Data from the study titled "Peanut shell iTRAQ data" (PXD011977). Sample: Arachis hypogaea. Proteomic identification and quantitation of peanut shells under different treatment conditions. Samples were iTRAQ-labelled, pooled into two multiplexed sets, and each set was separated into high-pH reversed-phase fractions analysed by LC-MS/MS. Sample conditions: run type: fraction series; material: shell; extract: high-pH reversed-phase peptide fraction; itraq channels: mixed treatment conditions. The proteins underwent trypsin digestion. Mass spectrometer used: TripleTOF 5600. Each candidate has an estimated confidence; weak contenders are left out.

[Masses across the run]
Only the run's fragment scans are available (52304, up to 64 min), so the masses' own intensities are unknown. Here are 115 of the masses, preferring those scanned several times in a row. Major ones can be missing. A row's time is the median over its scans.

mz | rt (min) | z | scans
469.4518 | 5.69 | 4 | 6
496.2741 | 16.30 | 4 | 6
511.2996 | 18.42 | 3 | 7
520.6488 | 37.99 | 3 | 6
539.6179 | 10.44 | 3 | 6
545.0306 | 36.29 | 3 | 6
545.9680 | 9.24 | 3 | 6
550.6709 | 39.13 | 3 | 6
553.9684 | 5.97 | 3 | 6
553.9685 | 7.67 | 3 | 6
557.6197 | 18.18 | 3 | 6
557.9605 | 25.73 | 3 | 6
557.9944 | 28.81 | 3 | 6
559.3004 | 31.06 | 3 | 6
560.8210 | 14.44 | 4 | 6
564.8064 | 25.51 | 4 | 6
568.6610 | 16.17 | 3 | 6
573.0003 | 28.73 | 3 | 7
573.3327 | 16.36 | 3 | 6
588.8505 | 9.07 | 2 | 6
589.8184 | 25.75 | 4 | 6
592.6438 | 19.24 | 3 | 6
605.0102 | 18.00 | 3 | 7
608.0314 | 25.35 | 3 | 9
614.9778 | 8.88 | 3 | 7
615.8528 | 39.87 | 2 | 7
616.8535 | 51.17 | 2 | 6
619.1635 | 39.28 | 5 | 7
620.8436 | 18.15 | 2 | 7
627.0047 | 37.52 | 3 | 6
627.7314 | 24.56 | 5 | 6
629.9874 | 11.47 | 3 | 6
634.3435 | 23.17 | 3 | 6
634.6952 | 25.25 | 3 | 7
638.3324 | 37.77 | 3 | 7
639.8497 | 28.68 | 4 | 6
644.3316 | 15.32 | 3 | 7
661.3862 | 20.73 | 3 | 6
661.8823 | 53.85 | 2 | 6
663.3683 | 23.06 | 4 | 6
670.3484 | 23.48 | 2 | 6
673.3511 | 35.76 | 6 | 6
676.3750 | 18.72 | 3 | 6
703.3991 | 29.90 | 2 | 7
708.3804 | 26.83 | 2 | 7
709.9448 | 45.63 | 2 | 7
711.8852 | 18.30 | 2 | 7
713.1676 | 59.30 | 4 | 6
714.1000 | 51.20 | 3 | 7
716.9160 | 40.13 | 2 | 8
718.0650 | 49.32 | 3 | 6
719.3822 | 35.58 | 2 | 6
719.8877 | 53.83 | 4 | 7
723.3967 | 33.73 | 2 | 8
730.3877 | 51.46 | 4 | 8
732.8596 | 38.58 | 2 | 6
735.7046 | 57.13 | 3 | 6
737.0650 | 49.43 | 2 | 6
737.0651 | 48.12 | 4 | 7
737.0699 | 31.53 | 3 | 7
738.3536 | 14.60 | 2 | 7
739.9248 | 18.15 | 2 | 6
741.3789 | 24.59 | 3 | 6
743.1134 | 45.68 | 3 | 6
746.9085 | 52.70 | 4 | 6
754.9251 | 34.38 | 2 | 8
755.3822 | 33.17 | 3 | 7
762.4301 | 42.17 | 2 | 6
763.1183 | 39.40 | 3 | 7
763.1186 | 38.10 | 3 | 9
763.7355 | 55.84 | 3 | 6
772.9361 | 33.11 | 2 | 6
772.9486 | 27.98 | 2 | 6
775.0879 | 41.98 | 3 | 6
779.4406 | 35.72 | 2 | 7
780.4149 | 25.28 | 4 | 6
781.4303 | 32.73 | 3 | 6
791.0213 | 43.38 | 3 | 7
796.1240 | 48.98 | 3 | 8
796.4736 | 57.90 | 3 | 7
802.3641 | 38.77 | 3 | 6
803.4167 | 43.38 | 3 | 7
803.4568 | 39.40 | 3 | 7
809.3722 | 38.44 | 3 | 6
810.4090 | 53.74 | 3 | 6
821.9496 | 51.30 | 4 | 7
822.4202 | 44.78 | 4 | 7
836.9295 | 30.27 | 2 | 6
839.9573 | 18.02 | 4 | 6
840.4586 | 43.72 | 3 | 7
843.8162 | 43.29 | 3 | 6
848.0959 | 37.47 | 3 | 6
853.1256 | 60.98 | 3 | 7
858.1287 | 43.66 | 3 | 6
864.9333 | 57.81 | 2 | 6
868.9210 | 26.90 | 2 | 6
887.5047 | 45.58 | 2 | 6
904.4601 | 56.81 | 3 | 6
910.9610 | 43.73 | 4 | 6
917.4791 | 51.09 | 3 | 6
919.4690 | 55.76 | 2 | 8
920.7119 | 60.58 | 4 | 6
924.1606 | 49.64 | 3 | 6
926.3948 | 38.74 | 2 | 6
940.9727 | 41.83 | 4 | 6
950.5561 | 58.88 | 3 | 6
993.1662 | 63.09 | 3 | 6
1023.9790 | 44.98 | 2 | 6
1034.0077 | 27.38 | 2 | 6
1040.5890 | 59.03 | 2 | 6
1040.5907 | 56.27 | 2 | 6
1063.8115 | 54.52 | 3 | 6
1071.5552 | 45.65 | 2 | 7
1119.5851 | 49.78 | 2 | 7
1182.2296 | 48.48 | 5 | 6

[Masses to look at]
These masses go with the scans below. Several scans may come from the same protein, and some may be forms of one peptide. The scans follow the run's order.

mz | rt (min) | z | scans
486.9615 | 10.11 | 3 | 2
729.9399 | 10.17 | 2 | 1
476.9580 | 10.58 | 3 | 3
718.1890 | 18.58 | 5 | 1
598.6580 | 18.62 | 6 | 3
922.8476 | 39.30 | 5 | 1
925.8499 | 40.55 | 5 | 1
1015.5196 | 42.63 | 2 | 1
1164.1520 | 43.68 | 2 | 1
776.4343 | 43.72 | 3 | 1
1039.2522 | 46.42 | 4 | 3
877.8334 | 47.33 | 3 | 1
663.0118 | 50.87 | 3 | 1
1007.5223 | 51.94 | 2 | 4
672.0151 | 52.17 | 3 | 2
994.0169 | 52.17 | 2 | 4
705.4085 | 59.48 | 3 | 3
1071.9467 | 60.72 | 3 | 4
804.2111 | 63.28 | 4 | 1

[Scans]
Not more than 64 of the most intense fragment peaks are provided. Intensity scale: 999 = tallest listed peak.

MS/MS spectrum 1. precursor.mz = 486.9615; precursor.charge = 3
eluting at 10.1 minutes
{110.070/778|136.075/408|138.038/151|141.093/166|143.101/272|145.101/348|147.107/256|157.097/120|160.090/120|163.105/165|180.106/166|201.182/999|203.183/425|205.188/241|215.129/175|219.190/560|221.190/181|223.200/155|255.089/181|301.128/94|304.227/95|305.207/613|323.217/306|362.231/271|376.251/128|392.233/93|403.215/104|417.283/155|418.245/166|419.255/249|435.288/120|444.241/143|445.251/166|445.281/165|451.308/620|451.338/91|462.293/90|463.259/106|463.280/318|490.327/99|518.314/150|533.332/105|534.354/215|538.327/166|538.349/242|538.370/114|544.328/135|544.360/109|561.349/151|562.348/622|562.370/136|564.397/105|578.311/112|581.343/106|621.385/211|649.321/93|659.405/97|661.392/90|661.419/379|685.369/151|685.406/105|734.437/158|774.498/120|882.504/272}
Peptide: [iTRAQ8plex]-GTVVLM[Oxidation]SK[iTRAQ8plex] [99%]
Identified fragments: 362.231 -> b1, 435.288 -> a2, 463.280 -> b2, 534.354 -> a3, 538.349 -> y2, 562.348 -> b3, 621.385 -> y3-CH4SO, 661.419 -> b4, 774.498 -> b5

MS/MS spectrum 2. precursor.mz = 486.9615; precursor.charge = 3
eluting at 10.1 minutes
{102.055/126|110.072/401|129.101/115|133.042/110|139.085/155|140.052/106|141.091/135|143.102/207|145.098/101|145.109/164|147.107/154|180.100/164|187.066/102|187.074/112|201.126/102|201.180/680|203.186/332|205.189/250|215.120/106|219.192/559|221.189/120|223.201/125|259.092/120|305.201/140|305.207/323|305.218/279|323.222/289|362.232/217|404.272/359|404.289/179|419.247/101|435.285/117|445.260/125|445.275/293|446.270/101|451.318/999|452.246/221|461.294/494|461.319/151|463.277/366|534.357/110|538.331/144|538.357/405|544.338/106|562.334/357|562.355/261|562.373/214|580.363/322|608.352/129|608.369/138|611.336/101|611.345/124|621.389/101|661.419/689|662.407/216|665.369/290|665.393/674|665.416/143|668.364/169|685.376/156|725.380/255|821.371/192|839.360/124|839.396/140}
Same precursor as scan 1 and at about the same time. Recurring here: that scan's b1, b2, b3, b4 and y2.
Peptide: [iTRAQ8plex]-GTVVLM[Oxidation]SK[iTRAQ8plex] [99%]
Identified fragments: 362.232 -> b1, 435.285 -> a2, 445.275 -> b2-H2O, 451.318 -> y1, 463.277 -> b2, 534.357 -> a3, 538.357 -> y2, 544.338 -> b3-H2O, 562.355 -> b3, 621.389 -> y3-CH4SO, 661.419 -> b4, 668.364 -> y3-NH3, 685.376 -> y3

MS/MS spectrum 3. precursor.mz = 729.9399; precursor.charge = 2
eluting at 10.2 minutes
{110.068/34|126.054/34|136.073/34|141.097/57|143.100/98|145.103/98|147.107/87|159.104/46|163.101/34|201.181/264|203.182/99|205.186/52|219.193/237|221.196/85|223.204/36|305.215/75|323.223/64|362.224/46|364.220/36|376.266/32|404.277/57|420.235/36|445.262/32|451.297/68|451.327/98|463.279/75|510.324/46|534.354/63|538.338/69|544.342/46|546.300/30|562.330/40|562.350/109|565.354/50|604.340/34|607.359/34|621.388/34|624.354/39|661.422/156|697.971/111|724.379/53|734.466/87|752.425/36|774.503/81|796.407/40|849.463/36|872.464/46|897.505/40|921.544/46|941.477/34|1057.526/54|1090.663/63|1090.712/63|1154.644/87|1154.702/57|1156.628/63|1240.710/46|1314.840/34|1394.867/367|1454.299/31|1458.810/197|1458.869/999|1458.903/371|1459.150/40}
The same neutral mass as scan 1, in a different charge state and at about the same time. Recurring here: that scan's b2, b3, b4 and b5.
Peptide: [iTRAQ8plex]-GTVVLM[Oxidation]SK[iTRAQ8plex] [90%]
Identified fragments: 305.215 -> cleaved tag, 451.327 -> y1, 463.279 -> b2, 534.354 -> a3, 544.342 -> b3-H2O, 562.350 -> b3, 621.388 -> y3-CH4SO, 661.422 -> b4, 774.503 -> b5, 921.544 -> b6

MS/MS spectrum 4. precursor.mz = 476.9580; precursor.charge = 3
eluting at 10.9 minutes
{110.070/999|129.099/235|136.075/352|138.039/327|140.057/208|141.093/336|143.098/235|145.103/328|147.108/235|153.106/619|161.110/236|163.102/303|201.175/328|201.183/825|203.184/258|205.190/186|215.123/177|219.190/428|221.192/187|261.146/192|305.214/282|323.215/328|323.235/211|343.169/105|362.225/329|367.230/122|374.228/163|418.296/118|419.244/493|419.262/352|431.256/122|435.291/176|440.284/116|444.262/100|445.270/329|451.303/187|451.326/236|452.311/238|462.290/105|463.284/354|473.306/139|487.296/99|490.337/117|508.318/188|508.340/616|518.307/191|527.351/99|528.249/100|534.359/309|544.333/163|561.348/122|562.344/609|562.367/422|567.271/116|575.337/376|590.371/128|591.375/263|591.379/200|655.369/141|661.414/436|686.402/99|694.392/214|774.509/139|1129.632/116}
Peptide: [iTRAQ8plex]-GTVVLM[Oxidation]GK[iTRAQ8plex] [99%]
Identified fragments: 305.214 -> cleaved tag, 435.291 -> a2, 445.270 -> b2-H2O, 451.326 -> y1, 463.284 -> b2, 508.340 -> y2, 534.359 -> a3, 544.333 -> b3-H2O, 562.344 -> b3, 591.379 -> y3-CH4SO, 655.369 -> y3, 661.414 -> b4, 774.509 -> b5

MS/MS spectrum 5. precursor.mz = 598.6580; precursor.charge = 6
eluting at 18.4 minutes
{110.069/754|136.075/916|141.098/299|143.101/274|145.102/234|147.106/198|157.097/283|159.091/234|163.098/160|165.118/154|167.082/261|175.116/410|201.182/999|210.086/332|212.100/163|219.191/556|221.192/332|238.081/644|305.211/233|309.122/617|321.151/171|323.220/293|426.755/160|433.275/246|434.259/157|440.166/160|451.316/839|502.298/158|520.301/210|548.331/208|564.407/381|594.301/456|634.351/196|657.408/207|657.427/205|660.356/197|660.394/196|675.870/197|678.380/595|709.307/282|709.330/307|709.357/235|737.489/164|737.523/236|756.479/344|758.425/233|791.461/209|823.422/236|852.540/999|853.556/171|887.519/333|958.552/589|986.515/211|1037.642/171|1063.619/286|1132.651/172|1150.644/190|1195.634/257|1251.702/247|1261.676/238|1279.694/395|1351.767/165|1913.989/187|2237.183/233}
Peptide: [iTRAQ8plex]-K[iTRAQ8plex]DPNSEAPSSSTYVPRDEIFGHLK[iTRAQ8plex] [90%]
Identified fragments: 110.069 -> imm. H, 136.075 -> imm. Y, 305.211 -> cleaved tag, 451.316 -> y1, 564.407 -> y2, 675.870 -> b7^2+, 737.523 -> b1, 758.425 -> y10^2+, 852.540 -> b2, 1063.619 -> b4, 1132.651 -> b5-H2O, 1150.644 -> b5, 1251.702 -> a6, 1261.676 -> b6-H2O, 1279.694 -> b6, 2237.183 -> y17

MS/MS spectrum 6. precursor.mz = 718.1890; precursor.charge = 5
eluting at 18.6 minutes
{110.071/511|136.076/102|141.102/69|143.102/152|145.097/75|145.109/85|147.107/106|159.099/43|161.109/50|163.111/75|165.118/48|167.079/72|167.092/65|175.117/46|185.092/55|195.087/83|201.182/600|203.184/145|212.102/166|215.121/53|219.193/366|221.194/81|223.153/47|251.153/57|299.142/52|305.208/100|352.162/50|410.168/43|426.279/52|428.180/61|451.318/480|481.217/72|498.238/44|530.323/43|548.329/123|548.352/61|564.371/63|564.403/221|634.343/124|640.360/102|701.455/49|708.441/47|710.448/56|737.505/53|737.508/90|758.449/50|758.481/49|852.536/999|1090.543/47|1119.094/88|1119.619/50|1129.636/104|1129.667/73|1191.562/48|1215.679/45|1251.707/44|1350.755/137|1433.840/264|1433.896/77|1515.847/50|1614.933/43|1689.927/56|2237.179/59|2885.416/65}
The same neutral mass as scan 5, at another charge and at about the same time. The peaks in common include scan 5's b1, b2, y1, y2 and y17.
Peptide: [iTRAQ8plex]-K[iTRAQ8plex]DPNSEAPSSSTYVPRDEIFGHLK[iTRAQ8plex] [90%]
Identified fragments: 110.071 -> imm. H, 136.076 -> imm. Y, 167.092 -> internal-GH-CO, 185.092 -> internal-PS, 195.087 -> internal-GH, 212.102 -> internal-PN, 451.318 -> y1, 564.403 -> y2, 640.360 -> b6^2+, 701.455 -> y3, 737.508 -> b1, 758.481 -> y4, 852.536 -> b2, 1119.094 -> y17^2+, 1129.667 -> y7-H2O, 1350.755 -> b7, 1515.847 -> y10, 1614.933 -> y11, 2237.179 -> y17

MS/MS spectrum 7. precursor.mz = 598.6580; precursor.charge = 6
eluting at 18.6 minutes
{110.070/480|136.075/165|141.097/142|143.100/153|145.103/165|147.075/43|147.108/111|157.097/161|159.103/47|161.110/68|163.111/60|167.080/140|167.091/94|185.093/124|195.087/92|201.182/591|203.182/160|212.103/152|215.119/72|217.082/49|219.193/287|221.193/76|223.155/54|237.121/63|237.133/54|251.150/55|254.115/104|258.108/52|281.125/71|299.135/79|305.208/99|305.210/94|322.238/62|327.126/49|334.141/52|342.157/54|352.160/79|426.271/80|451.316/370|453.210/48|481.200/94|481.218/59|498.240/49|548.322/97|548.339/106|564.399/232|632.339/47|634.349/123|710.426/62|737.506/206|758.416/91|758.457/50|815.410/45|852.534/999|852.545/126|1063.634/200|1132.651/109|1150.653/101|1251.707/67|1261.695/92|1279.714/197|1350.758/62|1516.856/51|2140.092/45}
The same precursor as scan 5 and at about the same time. Shared peaks include that scan's b1, b2, b4, b5, b6, y1, y2 and y10^2+.
Peptide: [iTRAQ8plex]-K[iTRAQ8plex]DPNSEAPSSSTYVPRDEIFGHLK[iTRAQ8plex] [90%]
Identified fragments: 110.070 -> imm. H, 136.075 -> imm. Y, 281.125 -> internal-PNS-H2O, 299.135 -> internal-PNS, 305.210 -> cleaved tag, 327.126 -> internal-DPN, 342.157 -> internal-FGH, 451.316 -> y1, 564.399 -> y2, 737.506 -> b1, 758.416 -> y10^2+, 852.545 -> b2, 1063.634 -> b4, 1132.651 -> b5-H2O, 1150.653 -> b5, 1251.707 -> a6, 1261.695 -> b6-H2O, 1279.714 -> b6, 1350.758 -> b7, 2140.092 -> y16

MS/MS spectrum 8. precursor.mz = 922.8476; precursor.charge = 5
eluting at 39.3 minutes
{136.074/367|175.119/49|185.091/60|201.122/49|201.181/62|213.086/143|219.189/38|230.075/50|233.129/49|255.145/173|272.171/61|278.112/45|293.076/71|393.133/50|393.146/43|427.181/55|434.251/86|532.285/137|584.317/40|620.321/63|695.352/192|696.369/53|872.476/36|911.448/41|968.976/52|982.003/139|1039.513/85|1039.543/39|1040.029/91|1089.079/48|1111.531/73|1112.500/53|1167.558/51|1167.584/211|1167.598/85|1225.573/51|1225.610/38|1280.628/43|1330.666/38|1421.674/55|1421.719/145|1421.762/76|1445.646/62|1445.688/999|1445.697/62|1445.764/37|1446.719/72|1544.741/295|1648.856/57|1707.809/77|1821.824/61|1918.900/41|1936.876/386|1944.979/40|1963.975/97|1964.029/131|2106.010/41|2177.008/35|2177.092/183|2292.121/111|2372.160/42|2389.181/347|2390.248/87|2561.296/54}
Peptide: [iTRAQ8plex]-EADRIYDYDVYNDLGNPDVDNSLARPVLGGSSEYPYPR as its M+1 isotope [90%] or [iTRAQ8plex]-EADRIYDYDVYNDLGN[Deamidated]PDVDNSLARPVLGGSSEYPYPR [5%]
The extra dalton could be deamidation or an isotope peak.
Identified fragments for the leading candidate: 136.074 -> imm. Y, 175.119 -> y1, 185.091 -> internal-PD-CO, 201.122 -> internal-SL, 213.086 -> internal-PD, 230.075 -> internal-ND, 255.145 -> y2-NH3, 272.171 -> y2, 278.112 -> internal-YN, 427.181 -> internal-PDVD, 434.251 -> b1, 532.285 -> y4, 620.321 -> b3, 695.352 -> y5, 872.476 -> b5-NH3, 911.448 -> b12^2+, 982.003 -> y18^2+, 1039.513 -> y19^2+, 1112.500 -> y10, 1167.598 -> b7, 1225.573 -> y11, 1280.628 -> y24^2+, 1330.666 -> b8, 1421.719 -> y13, 1445.688 -> b9, 1544.741 -> b10, 1648.856 -> y15, 1707.809 -> b11, 1821.824 -> b12, 1918.900 -> b13-H2O, 1936.876 -> b13, 1944.979 -> y18-H2O, 2177.092 -> y20, 2292.121 -> y21, 2372.160 -> y22-NH3, 2389.181 -> y22

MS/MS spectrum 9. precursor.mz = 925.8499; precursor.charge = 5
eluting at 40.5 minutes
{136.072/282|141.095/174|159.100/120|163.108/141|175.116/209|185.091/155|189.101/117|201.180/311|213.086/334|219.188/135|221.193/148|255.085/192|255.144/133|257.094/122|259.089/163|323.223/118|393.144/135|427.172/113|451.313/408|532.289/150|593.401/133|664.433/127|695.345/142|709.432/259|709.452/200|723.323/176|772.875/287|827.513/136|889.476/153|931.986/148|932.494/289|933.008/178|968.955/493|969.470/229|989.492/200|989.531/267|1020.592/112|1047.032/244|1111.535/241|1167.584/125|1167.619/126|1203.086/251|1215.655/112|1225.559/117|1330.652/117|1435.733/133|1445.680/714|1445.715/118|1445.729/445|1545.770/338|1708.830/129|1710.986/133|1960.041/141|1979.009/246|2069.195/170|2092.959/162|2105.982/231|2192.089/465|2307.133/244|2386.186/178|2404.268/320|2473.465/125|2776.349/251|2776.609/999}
Peptide: [iTRAQ8plex]-EADRIYDYDVYNDLGNPDVDN[Deamidated]SLARPILGGSSEYPYPR as its M+1 isotope [80%] or [iTRAQ8plex]-EADRIYDYDVYNDLGN[Deamidated]PDVDN[Deamidated]SLARPILGGSSEYPYPR [5%] or something unlisted [15%]
Identified fragments for the leading candidate: 175.116 -> y1, 255.144 -> y2-NH3, 532.289 -> y4, 695.345 -> y5, 772.875 -> b10^2+, 931.986 -> y17^2+, 932.494 -> y17^2+ M+1, 968.955 -> b13^2+, 989.492 -> y18^2+, 1047.032 -> y19^2+, 1167.584 -> b7, 1330.652 -> b8, 1435.733 -> y13, 1445.680 -> b9, 2192.089 -> y20, 2307.133 -> y21, 2386.186 -> y22-H2O

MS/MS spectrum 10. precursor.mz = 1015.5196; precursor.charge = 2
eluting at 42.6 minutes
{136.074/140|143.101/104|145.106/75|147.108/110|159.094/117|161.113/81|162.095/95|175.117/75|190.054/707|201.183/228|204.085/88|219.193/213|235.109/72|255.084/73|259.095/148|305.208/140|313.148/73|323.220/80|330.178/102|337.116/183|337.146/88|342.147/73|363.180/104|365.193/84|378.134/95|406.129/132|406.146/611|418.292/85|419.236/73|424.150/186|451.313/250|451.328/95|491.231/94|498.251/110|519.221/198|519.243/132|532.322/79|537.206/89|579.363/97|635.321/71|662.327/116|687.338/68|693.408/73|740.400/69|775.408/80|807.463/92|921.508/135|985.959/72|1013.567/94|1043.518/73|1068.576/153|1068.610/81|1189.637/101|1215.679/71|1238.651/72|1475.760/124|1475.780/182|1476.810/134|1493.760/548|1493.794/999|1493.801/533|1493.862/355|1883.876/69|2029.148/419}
Peptide: [Acetyl]-M[Oxidation]FSIPGTGIFNNNQK[iTRAQ8plex] [99%]
Identified fragments: 190.054 -> b1, 313.148 -> internal-PGTG, 337.116 -> b2, 406.146 -> b3-H2O, 424.150 -> b3, 451.313 -> y1, 519.221 -> b4-H2O, 693.408 -> y3, 807.463 -> y4, 921.508 -> y5, 1068.576 -> y6, 1475.780 -> y11-H2O, 1493.801 -> y11

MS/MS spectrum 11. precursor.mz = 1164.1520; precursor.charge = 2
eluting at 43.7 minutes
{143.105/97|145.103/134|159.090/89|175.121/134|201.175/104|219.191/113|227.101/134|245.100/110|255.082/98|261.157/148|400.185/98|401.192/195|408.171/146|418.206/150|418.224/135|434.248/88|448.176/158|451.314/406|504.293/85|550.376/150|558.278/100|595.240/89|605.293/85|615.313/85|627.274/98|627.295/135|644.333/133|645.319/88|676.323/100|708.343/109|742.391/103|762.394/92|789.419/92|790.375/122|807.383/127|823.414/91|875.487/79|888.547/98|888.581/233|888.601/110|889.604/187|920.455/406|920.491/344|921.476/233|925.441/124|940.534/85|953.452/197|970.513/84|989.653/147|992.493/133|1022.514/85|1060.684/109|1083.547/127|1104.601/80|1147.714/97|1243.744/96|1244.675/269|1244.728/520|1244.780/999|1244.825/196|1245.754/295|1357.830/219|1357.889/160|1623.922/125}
Peptide: IFFANDVYLPSATPGALVK[iTRAQ8plex] [99%]
Identified fragments: 261.157 -> b2, 451.314 -> y1, 550.376 -> y2, 708.343 -> b6, 790.375 -> b7-NH3, 888.581 -> y6, 953.452 -> b8-NH3, 1060.684 -> y8, 1083.547 -> b9, 1147.714 -> y9, 1244.728 -> y10, 1357.830 -> y11

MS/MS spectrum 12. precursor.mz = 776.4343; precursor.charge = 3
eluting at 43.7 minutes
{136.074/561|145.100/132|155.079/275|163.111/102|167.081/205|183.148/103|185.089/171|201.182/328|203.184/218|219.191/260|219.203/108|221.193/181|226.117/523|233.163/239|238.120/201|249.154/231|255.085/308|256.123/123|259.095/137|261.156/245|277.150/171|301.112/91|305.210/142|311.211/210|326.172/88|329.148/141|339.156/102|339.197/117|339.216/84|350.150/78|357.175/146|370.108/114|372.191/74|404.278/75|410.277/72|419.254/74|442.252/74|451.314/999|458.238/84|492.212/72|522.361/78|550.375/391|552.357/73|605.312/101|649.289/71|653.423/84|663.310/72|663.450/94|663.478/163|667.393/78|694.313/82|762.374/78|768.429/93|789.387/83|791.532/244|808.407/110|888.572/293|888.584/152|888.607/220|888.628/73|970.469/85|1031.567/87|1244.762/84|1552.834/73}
The same neutral mass as scan 11, in a different charge state and at about the same time. The peaks in common include that scan's b2, y1 and y6.
Peptide: IFFANDVYLPSATPGALVK[iTRAQ8plex] [90%]
Identified fragments: 136.074 -> imm. Y, 233.163 -> a2, 261.156 -> b2, 329.148 -> internal-NDV, 357.175 -> internal-PSAT, 451.314 -> y1, 492.212 -> internal-NDVY, 663.478 -> y3, 789.387 -> b7-H2O, 791.532 -> y5, 888.584 -> y6, 970.469 -> b8, 1244.762 -> y10

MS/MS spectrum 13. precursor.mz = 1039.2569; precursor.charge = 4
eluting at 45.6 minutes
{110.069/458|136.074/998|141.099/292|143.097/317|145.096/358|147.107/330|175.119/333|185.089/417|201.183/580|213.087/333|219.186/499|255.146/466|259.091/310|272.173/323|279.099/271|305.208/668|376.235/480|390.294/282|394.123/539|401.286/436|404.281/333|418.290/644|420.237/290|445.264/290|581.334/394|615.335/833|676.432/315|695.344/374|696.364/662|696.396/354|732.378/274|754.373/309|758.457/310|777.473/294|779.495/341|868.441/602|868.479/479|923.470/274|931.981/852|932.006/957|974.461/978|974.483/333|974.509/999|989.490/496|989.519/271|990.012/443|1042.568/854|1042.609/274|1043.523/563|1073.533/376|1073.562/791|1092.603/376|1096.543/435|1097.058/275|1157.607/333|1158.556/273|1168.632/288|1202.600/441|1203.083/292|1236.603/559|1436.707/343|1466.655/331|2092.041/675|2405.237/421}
Peptide: [iTRAQ8plex]-IYDYDVYN[Deamidated]DLGNPDVDN[Deamidated]SLARPILGGSSEYPYPR [40%] or [iTRAQ8plex]-IYDYDVYNDLGNPDVDN[Deamidated]SLARPILGGSSEYPYPR as its M+1 isotope [35%] or [iTRAQ8plex]-IYDYDVYNDLGN[Deamidated]PDVDN[Deamidated]SLARPILGGSSEYPYPR [5%] or something unlisted [20%]
Identified fragments for the leading candidate: 136.074 -> imm. Y, 175.119 -> y1, 255.146 -> y2-NH3, 272.173 -> y2, 394.123 -> internal-DYD, 418.290 -> b1, 695.344 -> y5, 696.396 -> b3, 923.470 -> y17-NH3^2+, 931.981 -> y17^2+, 974.483 -> b5, 989.519 -> y18^2+, 990.012 -> y18^2+ M+1, 1073.533 -> b6, 1096.543 -> y20^2+, 1202.600 -> y22^2+, 1236.603 -> b7, 1466.655 -> b9

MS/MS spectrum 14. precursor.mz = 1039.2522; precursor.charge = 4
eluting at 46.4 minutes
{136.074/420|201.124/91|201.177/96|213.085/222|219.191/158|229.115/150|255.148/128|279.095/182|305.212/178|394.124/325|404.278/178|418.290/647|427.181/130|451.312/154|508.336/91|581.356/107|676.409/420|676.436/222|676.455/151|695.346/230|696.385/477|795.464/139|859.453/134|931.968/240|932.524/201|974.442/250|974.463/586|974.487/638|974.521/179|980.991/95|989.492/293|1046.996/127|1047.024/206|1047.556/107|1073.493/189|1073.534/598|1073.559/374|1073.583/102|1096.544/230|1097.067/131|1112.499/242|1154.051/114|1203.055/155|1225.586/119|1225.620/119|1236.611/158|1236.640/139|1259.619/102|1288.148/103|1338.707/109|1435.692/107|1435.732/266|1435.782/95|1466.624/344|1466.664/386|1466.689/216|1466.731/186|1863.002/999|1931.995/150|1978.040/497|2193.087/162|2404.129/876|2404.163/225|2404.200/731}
Peptide: [iTRAQ8plex]-IYDYDVYN[Deamidated]DLGNPDVDN[Deamidated]SLARPILGGSSEYPYPR [80%] or [iTRAQ8plex]-IYDYDVYNDLGNPDVDN[Deamidated]SLARPILGGSSEYPYPR as its M+1 isotope [10%]
The extra dalton could be deamidation or an isotope peak.
Identified fragments for the leading candidate: 136.074 -> imm. Y, 201.124 -> internal-SL, 255.148 -> y2-NH3, 305.212 -> cleaved tag, 394.124 -> internal-DYD, 418.290 -> b1, 427.181 -> internal-PDVD, 581.356 -> b2, 695.346 -> y5, 696.385 -> b3, 859.453 -> b4, 974.487 -> b5, 980.991 -> y18-NH3^2+, 989.492 -> y18^2+, 1047.024 -> y19^2+, 1073.534 -> b6, 1096.544 -> y20^2+, 1112.499 -> y10, 1154.051 -> y21^2+, 1225.586 -> y11, 1236.611 -> b7, 1259.619 -> y23^2+, 1288.148 -> y24^2+, 1435.732 -> y13, 1466.664 -> b9, 1863.002 -> y17, 1978.040 -> y18, 2404.163 -> y22

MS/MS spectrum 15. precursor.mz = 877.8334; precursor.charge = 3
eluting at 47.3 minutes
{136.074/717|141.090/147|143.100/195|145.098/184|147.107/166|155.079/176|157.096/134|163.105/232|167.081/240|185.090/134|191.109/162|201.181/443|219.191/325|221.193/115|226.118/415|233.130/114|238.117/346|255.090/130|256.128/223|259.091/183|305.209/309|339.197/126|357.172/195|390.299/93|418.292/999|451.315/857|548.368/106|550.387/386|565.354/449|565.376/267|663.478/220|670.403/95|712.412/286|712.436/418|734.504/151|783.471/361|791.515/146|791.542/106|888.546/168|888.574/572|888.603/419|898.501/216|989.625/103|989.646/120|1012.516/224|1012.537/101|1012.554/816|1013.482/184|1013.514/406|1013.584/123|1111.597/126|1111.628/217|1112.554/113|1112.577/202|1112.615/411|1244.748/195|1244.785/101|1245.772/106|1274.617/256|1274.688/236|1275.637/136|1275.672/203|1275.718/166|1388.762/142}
Against scan 11, the neutral mass is about 304.19 Da heavier. The peaks in common include scan 11's y1, y2, y6 and y10. Moved by the same mass: scan 11's b6 to 1012.537.
Peptide: [iTRAQ8plex]-IFFANDVYLPSATPGALVK[iTRAQ8plex] [99%]
Identified fragments: 136.074 -> imm. Y, 226.118 -> internal-PGA, 238.117 -> internal-PSA-H2O, 256.128 -> internal-PSA, 305.209 -> cleaved tag, 390.299 -> a1, 418.292 -> b1, 451.315 -> y1, 550.387 -> y2, 565.354 -> y9-H2O^2+, 565.376 -> b2, 663.478 -> y3, 712.436 -> b3, 734.504 -> y4, 783.471 -> b4, 791.542 -> y5, 888.574 -> y6, 989.625 -> y7, 1012.537 -> b6, 1111.597 -> b7, 1244.748 -> y10, 1274.688 -> b8

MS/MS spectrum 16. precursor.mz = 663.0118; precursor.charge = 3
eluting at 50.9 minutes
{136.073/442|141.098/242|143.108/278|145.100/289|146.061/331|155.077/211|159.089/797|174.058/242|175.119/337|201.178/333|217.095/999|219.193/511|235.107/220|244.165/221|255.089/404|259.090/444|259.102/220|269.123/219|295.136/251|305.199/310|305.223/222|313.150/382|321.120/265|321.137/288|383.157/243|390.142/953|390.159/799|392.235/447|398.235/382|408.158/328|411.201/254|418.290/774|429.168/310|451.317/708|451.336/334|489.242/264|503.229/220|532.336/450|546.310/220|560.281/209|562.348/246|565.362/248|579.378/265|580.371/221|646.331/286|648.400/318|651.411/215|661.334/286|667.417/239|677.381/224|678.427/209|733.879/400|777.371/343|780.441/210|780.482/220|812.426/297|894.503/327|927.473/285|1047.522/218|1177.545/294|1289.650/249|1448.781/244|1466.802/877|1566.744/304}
Peptide: [Acetyl]-MFSIPGTGIFNNSQK[iTRAQ8plex] [99%]
Identified fragments: 146.061 -> a1, 174.058 -> b1, 313.150 -> internal-PGTG, 390.142 -> b3-H2O, 408.158 -> b3, 451.317 -> y1, 489.242 -> internal-IFNN, 503.229 -> b4-H2O, 562.348 -> y2-NH3, 579.378 -> y2, 648.400 -> y3-H2O, 780.441 -> y4, 894.503 -> y5, 1448.781 -> y11-H2O, 1466.802 -> y11

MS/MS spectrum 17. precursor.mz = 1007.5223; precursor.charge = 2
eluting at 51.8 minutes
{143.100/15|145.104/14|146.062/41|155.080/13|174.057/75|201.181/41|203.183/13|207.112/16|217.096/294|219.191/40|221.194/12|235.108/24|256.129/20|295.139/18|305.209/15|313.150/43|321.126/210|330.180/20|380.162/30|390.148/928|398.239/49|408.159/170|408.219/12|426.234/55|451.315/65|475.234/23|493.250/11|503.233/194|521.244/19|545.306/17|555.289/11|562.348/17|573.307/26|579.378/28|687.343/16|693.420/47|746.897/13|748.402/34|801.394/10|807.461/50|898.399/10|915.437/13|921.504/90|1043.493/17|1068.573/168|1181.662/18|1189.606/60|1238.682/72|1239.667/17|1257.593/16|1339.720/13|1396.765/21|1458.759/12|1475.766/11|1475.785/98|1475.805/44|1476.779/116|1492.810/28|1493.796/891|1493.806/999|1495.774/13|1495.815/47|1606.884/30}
Relative to scan 10, the neutral mass is about 15.99 Da lighter. Recurring here: scan 10's y1, y3, y4, y5, y6 and y11. Shifted by that mass: scan 10's b1 to 174.057, b2 to 321.126, b3 to 408.159.
Peptide: [Acetyl]-MFSIPGTGIFNNNQK[iTRAQ8plex] [99%]
Identified fragments: 146.062 -> a1, 155.080 -> internal-PG, 174.057 -> b1, 207.112 -> internal-FS-CO, 217.096 -> internal-FS-H2O, 235.108 -> internal-FS, 256.129 -> internal-PGT, 313.150 -> internal-PGTG, 321.126 -> b2, 380.162 -> a3, 390.148 -> b3-H2O, 408.159 -> b3, 426.234 -> internal-PGTGI, 451.315 -> y1, 493.250 -> a4, 503.233 -> b4-H2O, 521.244 -> b4, 562.348 -> y2-NH3, 573.307 -> internal-PGTGIF, 579.378 -> y2, 693.420 -> y3, 807.461 -> y4, 921.504 -> y5, 1068.573 -> y6, 1181.662 -> y7, 1238.682 -> y8, 1339.720 -> y9, 1396.765 -> y10, 1475.785 -> y11-H2O, 1476.779 -> y11-NH3, 1493.806 -> y11, 1606.884 -> y12

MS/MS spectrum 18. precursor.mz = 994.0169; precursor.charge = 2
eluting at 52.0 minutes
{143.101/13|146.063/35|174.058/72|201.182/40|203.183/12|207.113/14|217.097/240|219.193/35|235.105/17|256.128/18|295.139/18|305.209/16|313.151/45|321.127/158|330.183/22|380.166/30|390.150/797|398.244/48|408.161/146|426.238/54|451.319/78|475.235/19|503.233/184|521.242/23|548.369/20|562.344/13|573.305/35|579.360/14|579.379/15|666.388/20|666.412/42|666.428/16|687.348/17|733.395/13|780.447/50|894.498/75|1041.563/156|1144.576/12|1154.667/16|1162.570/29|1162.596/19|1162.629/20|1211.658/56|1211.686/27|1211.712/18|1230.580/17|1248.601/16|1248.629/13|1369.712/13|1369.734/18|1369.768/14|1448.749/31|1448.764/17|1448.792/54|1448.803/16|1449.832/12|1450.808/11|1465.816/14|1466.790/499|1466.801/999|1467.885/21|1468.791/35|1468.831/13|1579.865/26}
The same neutral mass as scan 16, in a different charge state. Shared peaks include scan 16's b1, b3, y1, y2, y4, y5 and y11.
Peptide: [Acetyl]-MFSIPGTGIFNNSQK[iTRAQ8plex] [99%]
Identified fragments: 146.063 -> a1, 174.058 -> b1, 207.113 -> internal-FS-CO, 217.097 -> internal-FS-H2O, 235.105 -> internal-FS, 256.128 -> internal-PGT, 313.151 -> internal-PGTG, 321.127 -> b2, 380.166 -> a3, 390.150 -> b3-H2O, 408.161 -> b3, 426.238 -> internal-PGTGI, 451.319 -> y1, 503.233 -> b4-H2O, 521.242 -> b4, 562.344 -> y2-NH3, 573.305 -> internal-PGTGIF, 579.379 -> y2, 666.412 -> y3, 780.447 -> y4, 894.498 -> y5, 1041.563 -> y6, 1154.667 -> y7, 1211.658 -> y8, 1369.734 -> y10, 1448.792 -> y11-H2O, 1466.790 -> y11, 1579.865 -> y12

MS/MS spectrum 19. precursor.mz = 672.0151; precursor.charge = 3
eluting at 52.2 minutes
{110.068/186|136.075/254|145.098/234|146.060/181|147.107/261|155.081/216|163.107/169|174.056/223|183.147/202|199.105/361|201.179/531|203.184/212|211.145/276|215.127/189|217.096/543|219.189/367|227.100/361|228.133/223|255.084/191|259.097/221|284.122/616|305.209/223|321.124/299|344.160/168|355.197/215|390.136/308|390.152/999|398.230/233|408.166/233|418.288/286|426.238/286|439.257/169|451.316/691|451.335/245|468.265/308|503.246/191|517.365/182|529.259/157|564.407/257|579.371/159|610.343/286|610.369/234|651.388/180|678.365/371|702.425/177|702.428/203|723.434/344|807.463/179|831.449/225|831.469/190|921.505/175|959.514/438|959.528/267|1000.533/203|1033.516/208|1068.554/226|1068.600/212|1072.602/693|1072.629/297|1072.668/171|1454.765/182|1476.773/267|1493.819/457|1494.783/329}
The same neutral mass as scan 17, in a different charge state and at about the same time. Shared peaks include that scan's b2, b3, y1, y2, y4, y5, y6 and y11.
Peptide: [Acetyl]-MFSIPGTGIFNNNQK[iTRAQ8plex] [99%]
Identified fragments: 174.056 -> b1, 305.209 -> cleaved tag, 321.124 -> b2, 355.197 -> internal-SIPG, 390.152 -> b3-H2O, 408.166 -> b3, 451.316 -> y1, 579.371 -> y2, 807.463 -> y4, 921.505 -> y5, 1068.554 -> y6, 1476.773 -> y11-NH3, 1493.819 -> y11

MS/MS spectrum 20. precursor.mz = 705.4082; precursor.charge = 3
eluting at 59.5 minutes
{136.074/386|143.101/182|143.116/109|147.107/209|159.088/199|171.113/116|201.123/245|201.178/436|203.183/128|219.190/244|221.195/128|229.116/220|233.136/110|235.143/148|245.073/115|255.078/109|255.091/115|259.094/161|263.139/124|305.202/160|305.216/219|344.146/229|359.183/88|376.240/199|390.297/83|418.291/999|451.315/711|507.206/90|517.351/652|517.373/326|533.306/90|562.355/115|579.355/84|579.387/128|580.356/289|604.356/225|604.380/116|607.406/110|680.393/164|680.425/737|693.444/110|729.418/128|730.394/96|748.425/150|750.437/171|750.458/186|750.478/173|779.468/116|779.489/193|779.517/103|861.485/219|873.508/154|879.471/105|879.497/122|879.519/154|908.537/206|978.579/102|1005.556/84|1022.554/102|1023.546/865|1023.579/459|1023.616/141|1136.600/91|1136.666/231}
Peptide: [iTRAQ8plex]-IVYVEDIVEGLEK[iTRAQ8plex] [99%]
Identified fragments: 136.074 -> imm. Y, 143.116 -> internal-GL-CO, 171.113 -> internal-GL, 201.123 -> internal-VE-CO, 229.116 -> internal-VE, 235.143 -> internal-VY-CO, 263.139 -> internal-VY, 344.146 -> internal-VED, 390.297 -> a1, 418.291 -> b1, 451.315 -> y1, 507.206 -> internal-YVED, 517.373 -> b2, 562.355 -> y2-H2O, 580.356 -> y2, 680.425 -> b3, 693.444 -> y3, 750.458 -> y4, 779.489 -> b4, 861.485 -> y5-H2O, 879.519 -> y5, 908.537 -> b5, 978.579 -> y6, 1005.556 -> b6-H2O, 1023.579 -> b6, 1136.666 -> b7

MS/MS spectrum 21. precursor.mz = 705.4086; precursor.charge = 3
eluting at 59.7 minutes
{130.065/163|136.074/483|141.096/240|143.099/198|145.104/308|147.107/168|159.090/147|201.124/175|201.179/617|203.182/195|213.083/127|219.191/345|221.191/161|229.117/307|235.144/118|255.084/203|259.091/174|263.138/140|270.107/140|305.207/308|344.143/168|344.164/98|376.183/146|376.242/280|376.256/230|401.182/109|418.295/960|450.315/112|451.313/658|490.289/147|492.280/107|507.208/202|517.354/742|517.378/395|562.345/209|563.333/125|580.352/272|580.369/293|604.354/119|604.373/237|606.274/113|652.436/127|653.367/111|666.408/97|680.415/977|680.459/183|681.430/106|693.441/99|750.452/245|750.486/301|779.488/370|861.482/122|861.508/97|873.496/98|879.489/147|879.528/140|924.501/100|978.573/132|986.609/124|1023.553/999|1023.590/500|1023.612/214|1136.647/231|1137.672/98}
The same precursor as scan 20 and at about the same time. The peaks in common include that scan's b3, b4, b7, y1, y2, y3, y4 and y6.
Peptide: [iTRAQ8plex]-IVYVEDIVEGLEK[iTRAQ8plex] [99%]
Identified fragments: 136.074 -> imm. Y, 305.207 -> cleaved tag, 344.143 -> internal-VED, 418.295 -> b1, 451.313 -> y1, 507.208 -> internal-YVED, 517.354 -> b2, 562.345 -> y2-H2O, 563.333 -> y2-NH3, 580.369 -> y2, 652.436 -> a3, 680.415 -> b3, 693.441 -> y3, 750.452 -> y4, 779.488 -> b4, 861.508 -> y5-H2O, 879.489 -> y5, 978.573 -> y6, 1023.553 -> b6, 1136.647 -> b7

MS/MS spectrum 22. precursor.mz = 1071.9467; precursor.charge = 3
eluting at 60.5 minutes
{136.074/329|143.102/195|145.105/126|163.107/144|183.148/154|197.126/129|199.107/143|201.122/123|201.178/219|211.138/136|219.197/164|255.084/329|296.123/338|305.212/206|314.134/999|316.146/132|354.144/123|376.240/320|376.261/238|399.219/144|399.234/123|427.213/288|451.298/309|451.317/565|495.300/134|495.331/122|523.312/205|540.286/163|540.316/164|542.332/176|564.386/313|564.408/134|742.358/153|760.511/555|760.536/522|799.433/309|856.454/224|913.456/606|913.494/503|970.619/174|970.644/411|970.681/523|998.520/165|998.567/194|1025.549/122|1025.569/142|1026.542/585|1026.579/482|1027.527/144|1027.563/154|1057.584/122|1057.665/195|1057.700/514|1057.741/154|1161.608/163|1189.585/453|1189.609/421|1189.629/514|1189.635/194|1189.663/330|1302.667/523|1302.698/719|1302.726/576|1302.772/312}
Peptide: [iTRAQ8plex]-AFFEGGIYLPTDIISDISPLPVLK[iTRAQ8plex] [99%]
Identified fragments: 136.074 -> imm. Y, 296.123 -> internal-PTD-H2O, 305.212 -> cleaved tag, 314.134 -> internal-PTD, 451.317 -> y1, 495.331 -> a2, 523.312 -> b2, 564.408 -> y2, 760.536 -> y4, 799.433 -> b4, 856.454 -> b5, 913.456 -> b6, 970.644 -> y6, 998.567 -> a7, 1026.542 -> b7, 1057.700 -> y7, 1189.629 -> b8, 1302.698 -> b9

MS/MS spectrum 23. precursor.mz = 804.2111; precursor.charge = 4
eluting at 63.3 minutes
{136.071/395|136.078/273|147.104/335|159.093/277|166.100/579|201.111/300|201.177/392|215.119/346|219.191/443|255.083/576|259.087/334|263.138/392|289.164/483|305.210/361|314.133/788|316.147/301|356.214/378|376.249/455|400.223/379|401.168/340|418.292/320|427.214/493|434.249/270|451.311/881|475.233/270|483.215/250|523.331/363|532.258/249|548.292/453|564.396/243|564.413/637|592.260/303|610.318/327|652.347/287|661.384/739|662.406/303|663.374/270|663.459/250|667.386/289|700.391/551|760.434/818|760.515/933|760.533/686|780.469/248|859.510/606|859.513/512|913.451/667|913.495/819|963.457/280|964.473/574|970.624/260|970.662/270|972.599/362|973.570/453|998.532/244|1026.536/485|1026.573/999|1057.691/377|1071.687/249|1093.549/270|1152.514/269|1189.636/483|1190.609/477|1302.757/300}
The same neutral mass as scan 22, at another charge, but 3 min later. Recurring here: scan 22's b8, y1, y2, y6 and y7.
Peptide: [iTRAQ8plex]-AFFEGGIYLPTDIISDISPLPVLK[iTRAQ8plex] [90%]
Identified fragments: 136.078 -> imm. Y, 305.210 -> cleaved tag, 376.249 -> b1, 451.311 -> y1, 564.396 -> y2, 663.459 -> y3, 760.515 -> y4, 970.662 -> y6, 1026.573 -> b7, 1057.691 -> y7, 1189.636 -> b8

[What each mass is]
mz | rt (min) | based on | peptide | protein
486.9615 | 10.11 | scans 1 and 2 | [iTRAQ8plex]-GTVVLM[Oxidation]SK[iTRAQ8plex] | a variant or close relative of Lipoxygenase (A0A445BMH5)
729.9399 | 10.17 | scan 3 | [iTRAQ8plex]-GTVVLM[Oxidation]SK[iTRAQ8plex] | a variant or close relative of Lipoxygenase (A0A445BMH5)
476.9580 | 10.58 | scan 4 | [iTRAQ8plex]-GTVVLM[Oxidation]GK[iTRAQ8plex] | Lipoxygenase (A0A445BMH5)
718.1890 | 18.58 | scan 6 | [iTRAQ8plex]-K[iTRAQ8plex]DPNSEAPSSSTYVPRDEIFGHLK[iTRAQ8plex] | a variant or close relative of Lipoxygenase (A0A445BMH5)
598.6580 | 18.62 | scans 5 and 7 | [iTRAQ8plex]-K[iTRAQ8plex]DPNSEAPSSSTYVPRDEIFGHLK[iTRAQ8plex] | a variant or close relative of Lipoxygenase (A0A445BMH5)
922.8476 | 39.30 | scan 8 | [iTRAQ8plex]-EADRIYDYDVYNDLGNPDVDNSLARPVLGGSSEYPYPR as its M+1 isotope | Lipoxygenase (A0A445BMH5)
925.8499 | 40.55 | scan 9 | [iTRAQ8plex]-EADRIYDYDVYNDLGNPDVDN[Deamidated]SLARPILGGSSEYPYPR as its M+1 isotope (modification uncertain) | a variant or close relative of Lipoxygenase (A0A445BMH5)
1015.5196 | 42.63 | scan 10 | [Acetyl]-M[Oxidation]FSIPGTGIFNNNQK[iTRAQ8plex] | Lipoxygenase (A0A445BMH5)
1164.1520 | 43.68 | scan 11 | IFFANDVYLPSATPGALVK[iTRAQ8plex] | Lipoxygenase (A0A445BMH5)
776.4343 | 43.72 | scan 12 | IFFANDVYLPSATPGALVK[iTRAQ8plex] | Lipoxygenase (A0A445BMH5)
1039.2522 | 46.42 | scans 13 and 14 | [iTRAQ8plex]-IYDYDVYN[Deamidated]DLGNPDVDN[Deamidated]SLARPILGGSSEYPYPR (uncertain) | a variant or close relative of Lipoxygenase (A0A445BMH5)
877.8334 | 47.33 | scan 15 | [iTRAQ8plex]-IFFANDVYLPSATPGALVK[iTRAQ8plex] | Lipoxygenase (A0A445BMH5)
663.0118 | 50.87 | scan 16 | [Acetyl]-MFSIPGTGIFNNSQK[iTRAQ8plex] | a variant or close relative of Lipoxygenase (A0A445BMH5)
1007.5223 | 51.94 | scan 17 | [Acetyl]-MFSIPGTGIFNNNQK[iTRAQ8plex] | Lipoxygenase (A0A445BMH5)
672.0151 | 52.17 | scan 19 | [Acetyl]-MFSIPGTGIFNNNQK[iTRAQ8plex] | Lipoxygenase (A0A445BMH5)
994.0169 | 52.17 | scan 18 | [Acetyl]-MFSIPGTGIFNNSQK[iTRAQ8plex] | a variant or close relative of Lipoxygenase (A0A445BMH5)
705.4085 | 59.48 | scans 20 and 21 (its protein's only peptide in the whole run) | [iTRAQ8plex]-IVYVEDIVEGLEK[iTRAQ8plex] | Enoyl reductase (ER) domain-containing protein (A0A445EIN6) (rests on one peptide)
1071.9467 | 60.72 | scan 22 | [iTRAQ8plex]-AFFEGGIYLPTDIISDISPLPVLK[iTRAQ8plex] | a variant or close relative of Lipoxygenase (A0A445BMH5)
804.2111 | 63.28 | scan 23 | [iTRAQ8plex]-AFFEGGIYLPTDIISDISPLPVLK[iTRAQ8plex] | a variant or close relative of Lipoxygenase (A0A445BMH5)

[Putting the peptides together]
- Scans 1, 2, 3, 4, 5, 6, 7, 8, 9, 10, 11, 12, 13, 14, 15, 16, 17, 18, 19, 22 and 23: 10 peptides of Lipoxygenase (Ahy_A09g045487, A0A445BMH5) or of its close relatives.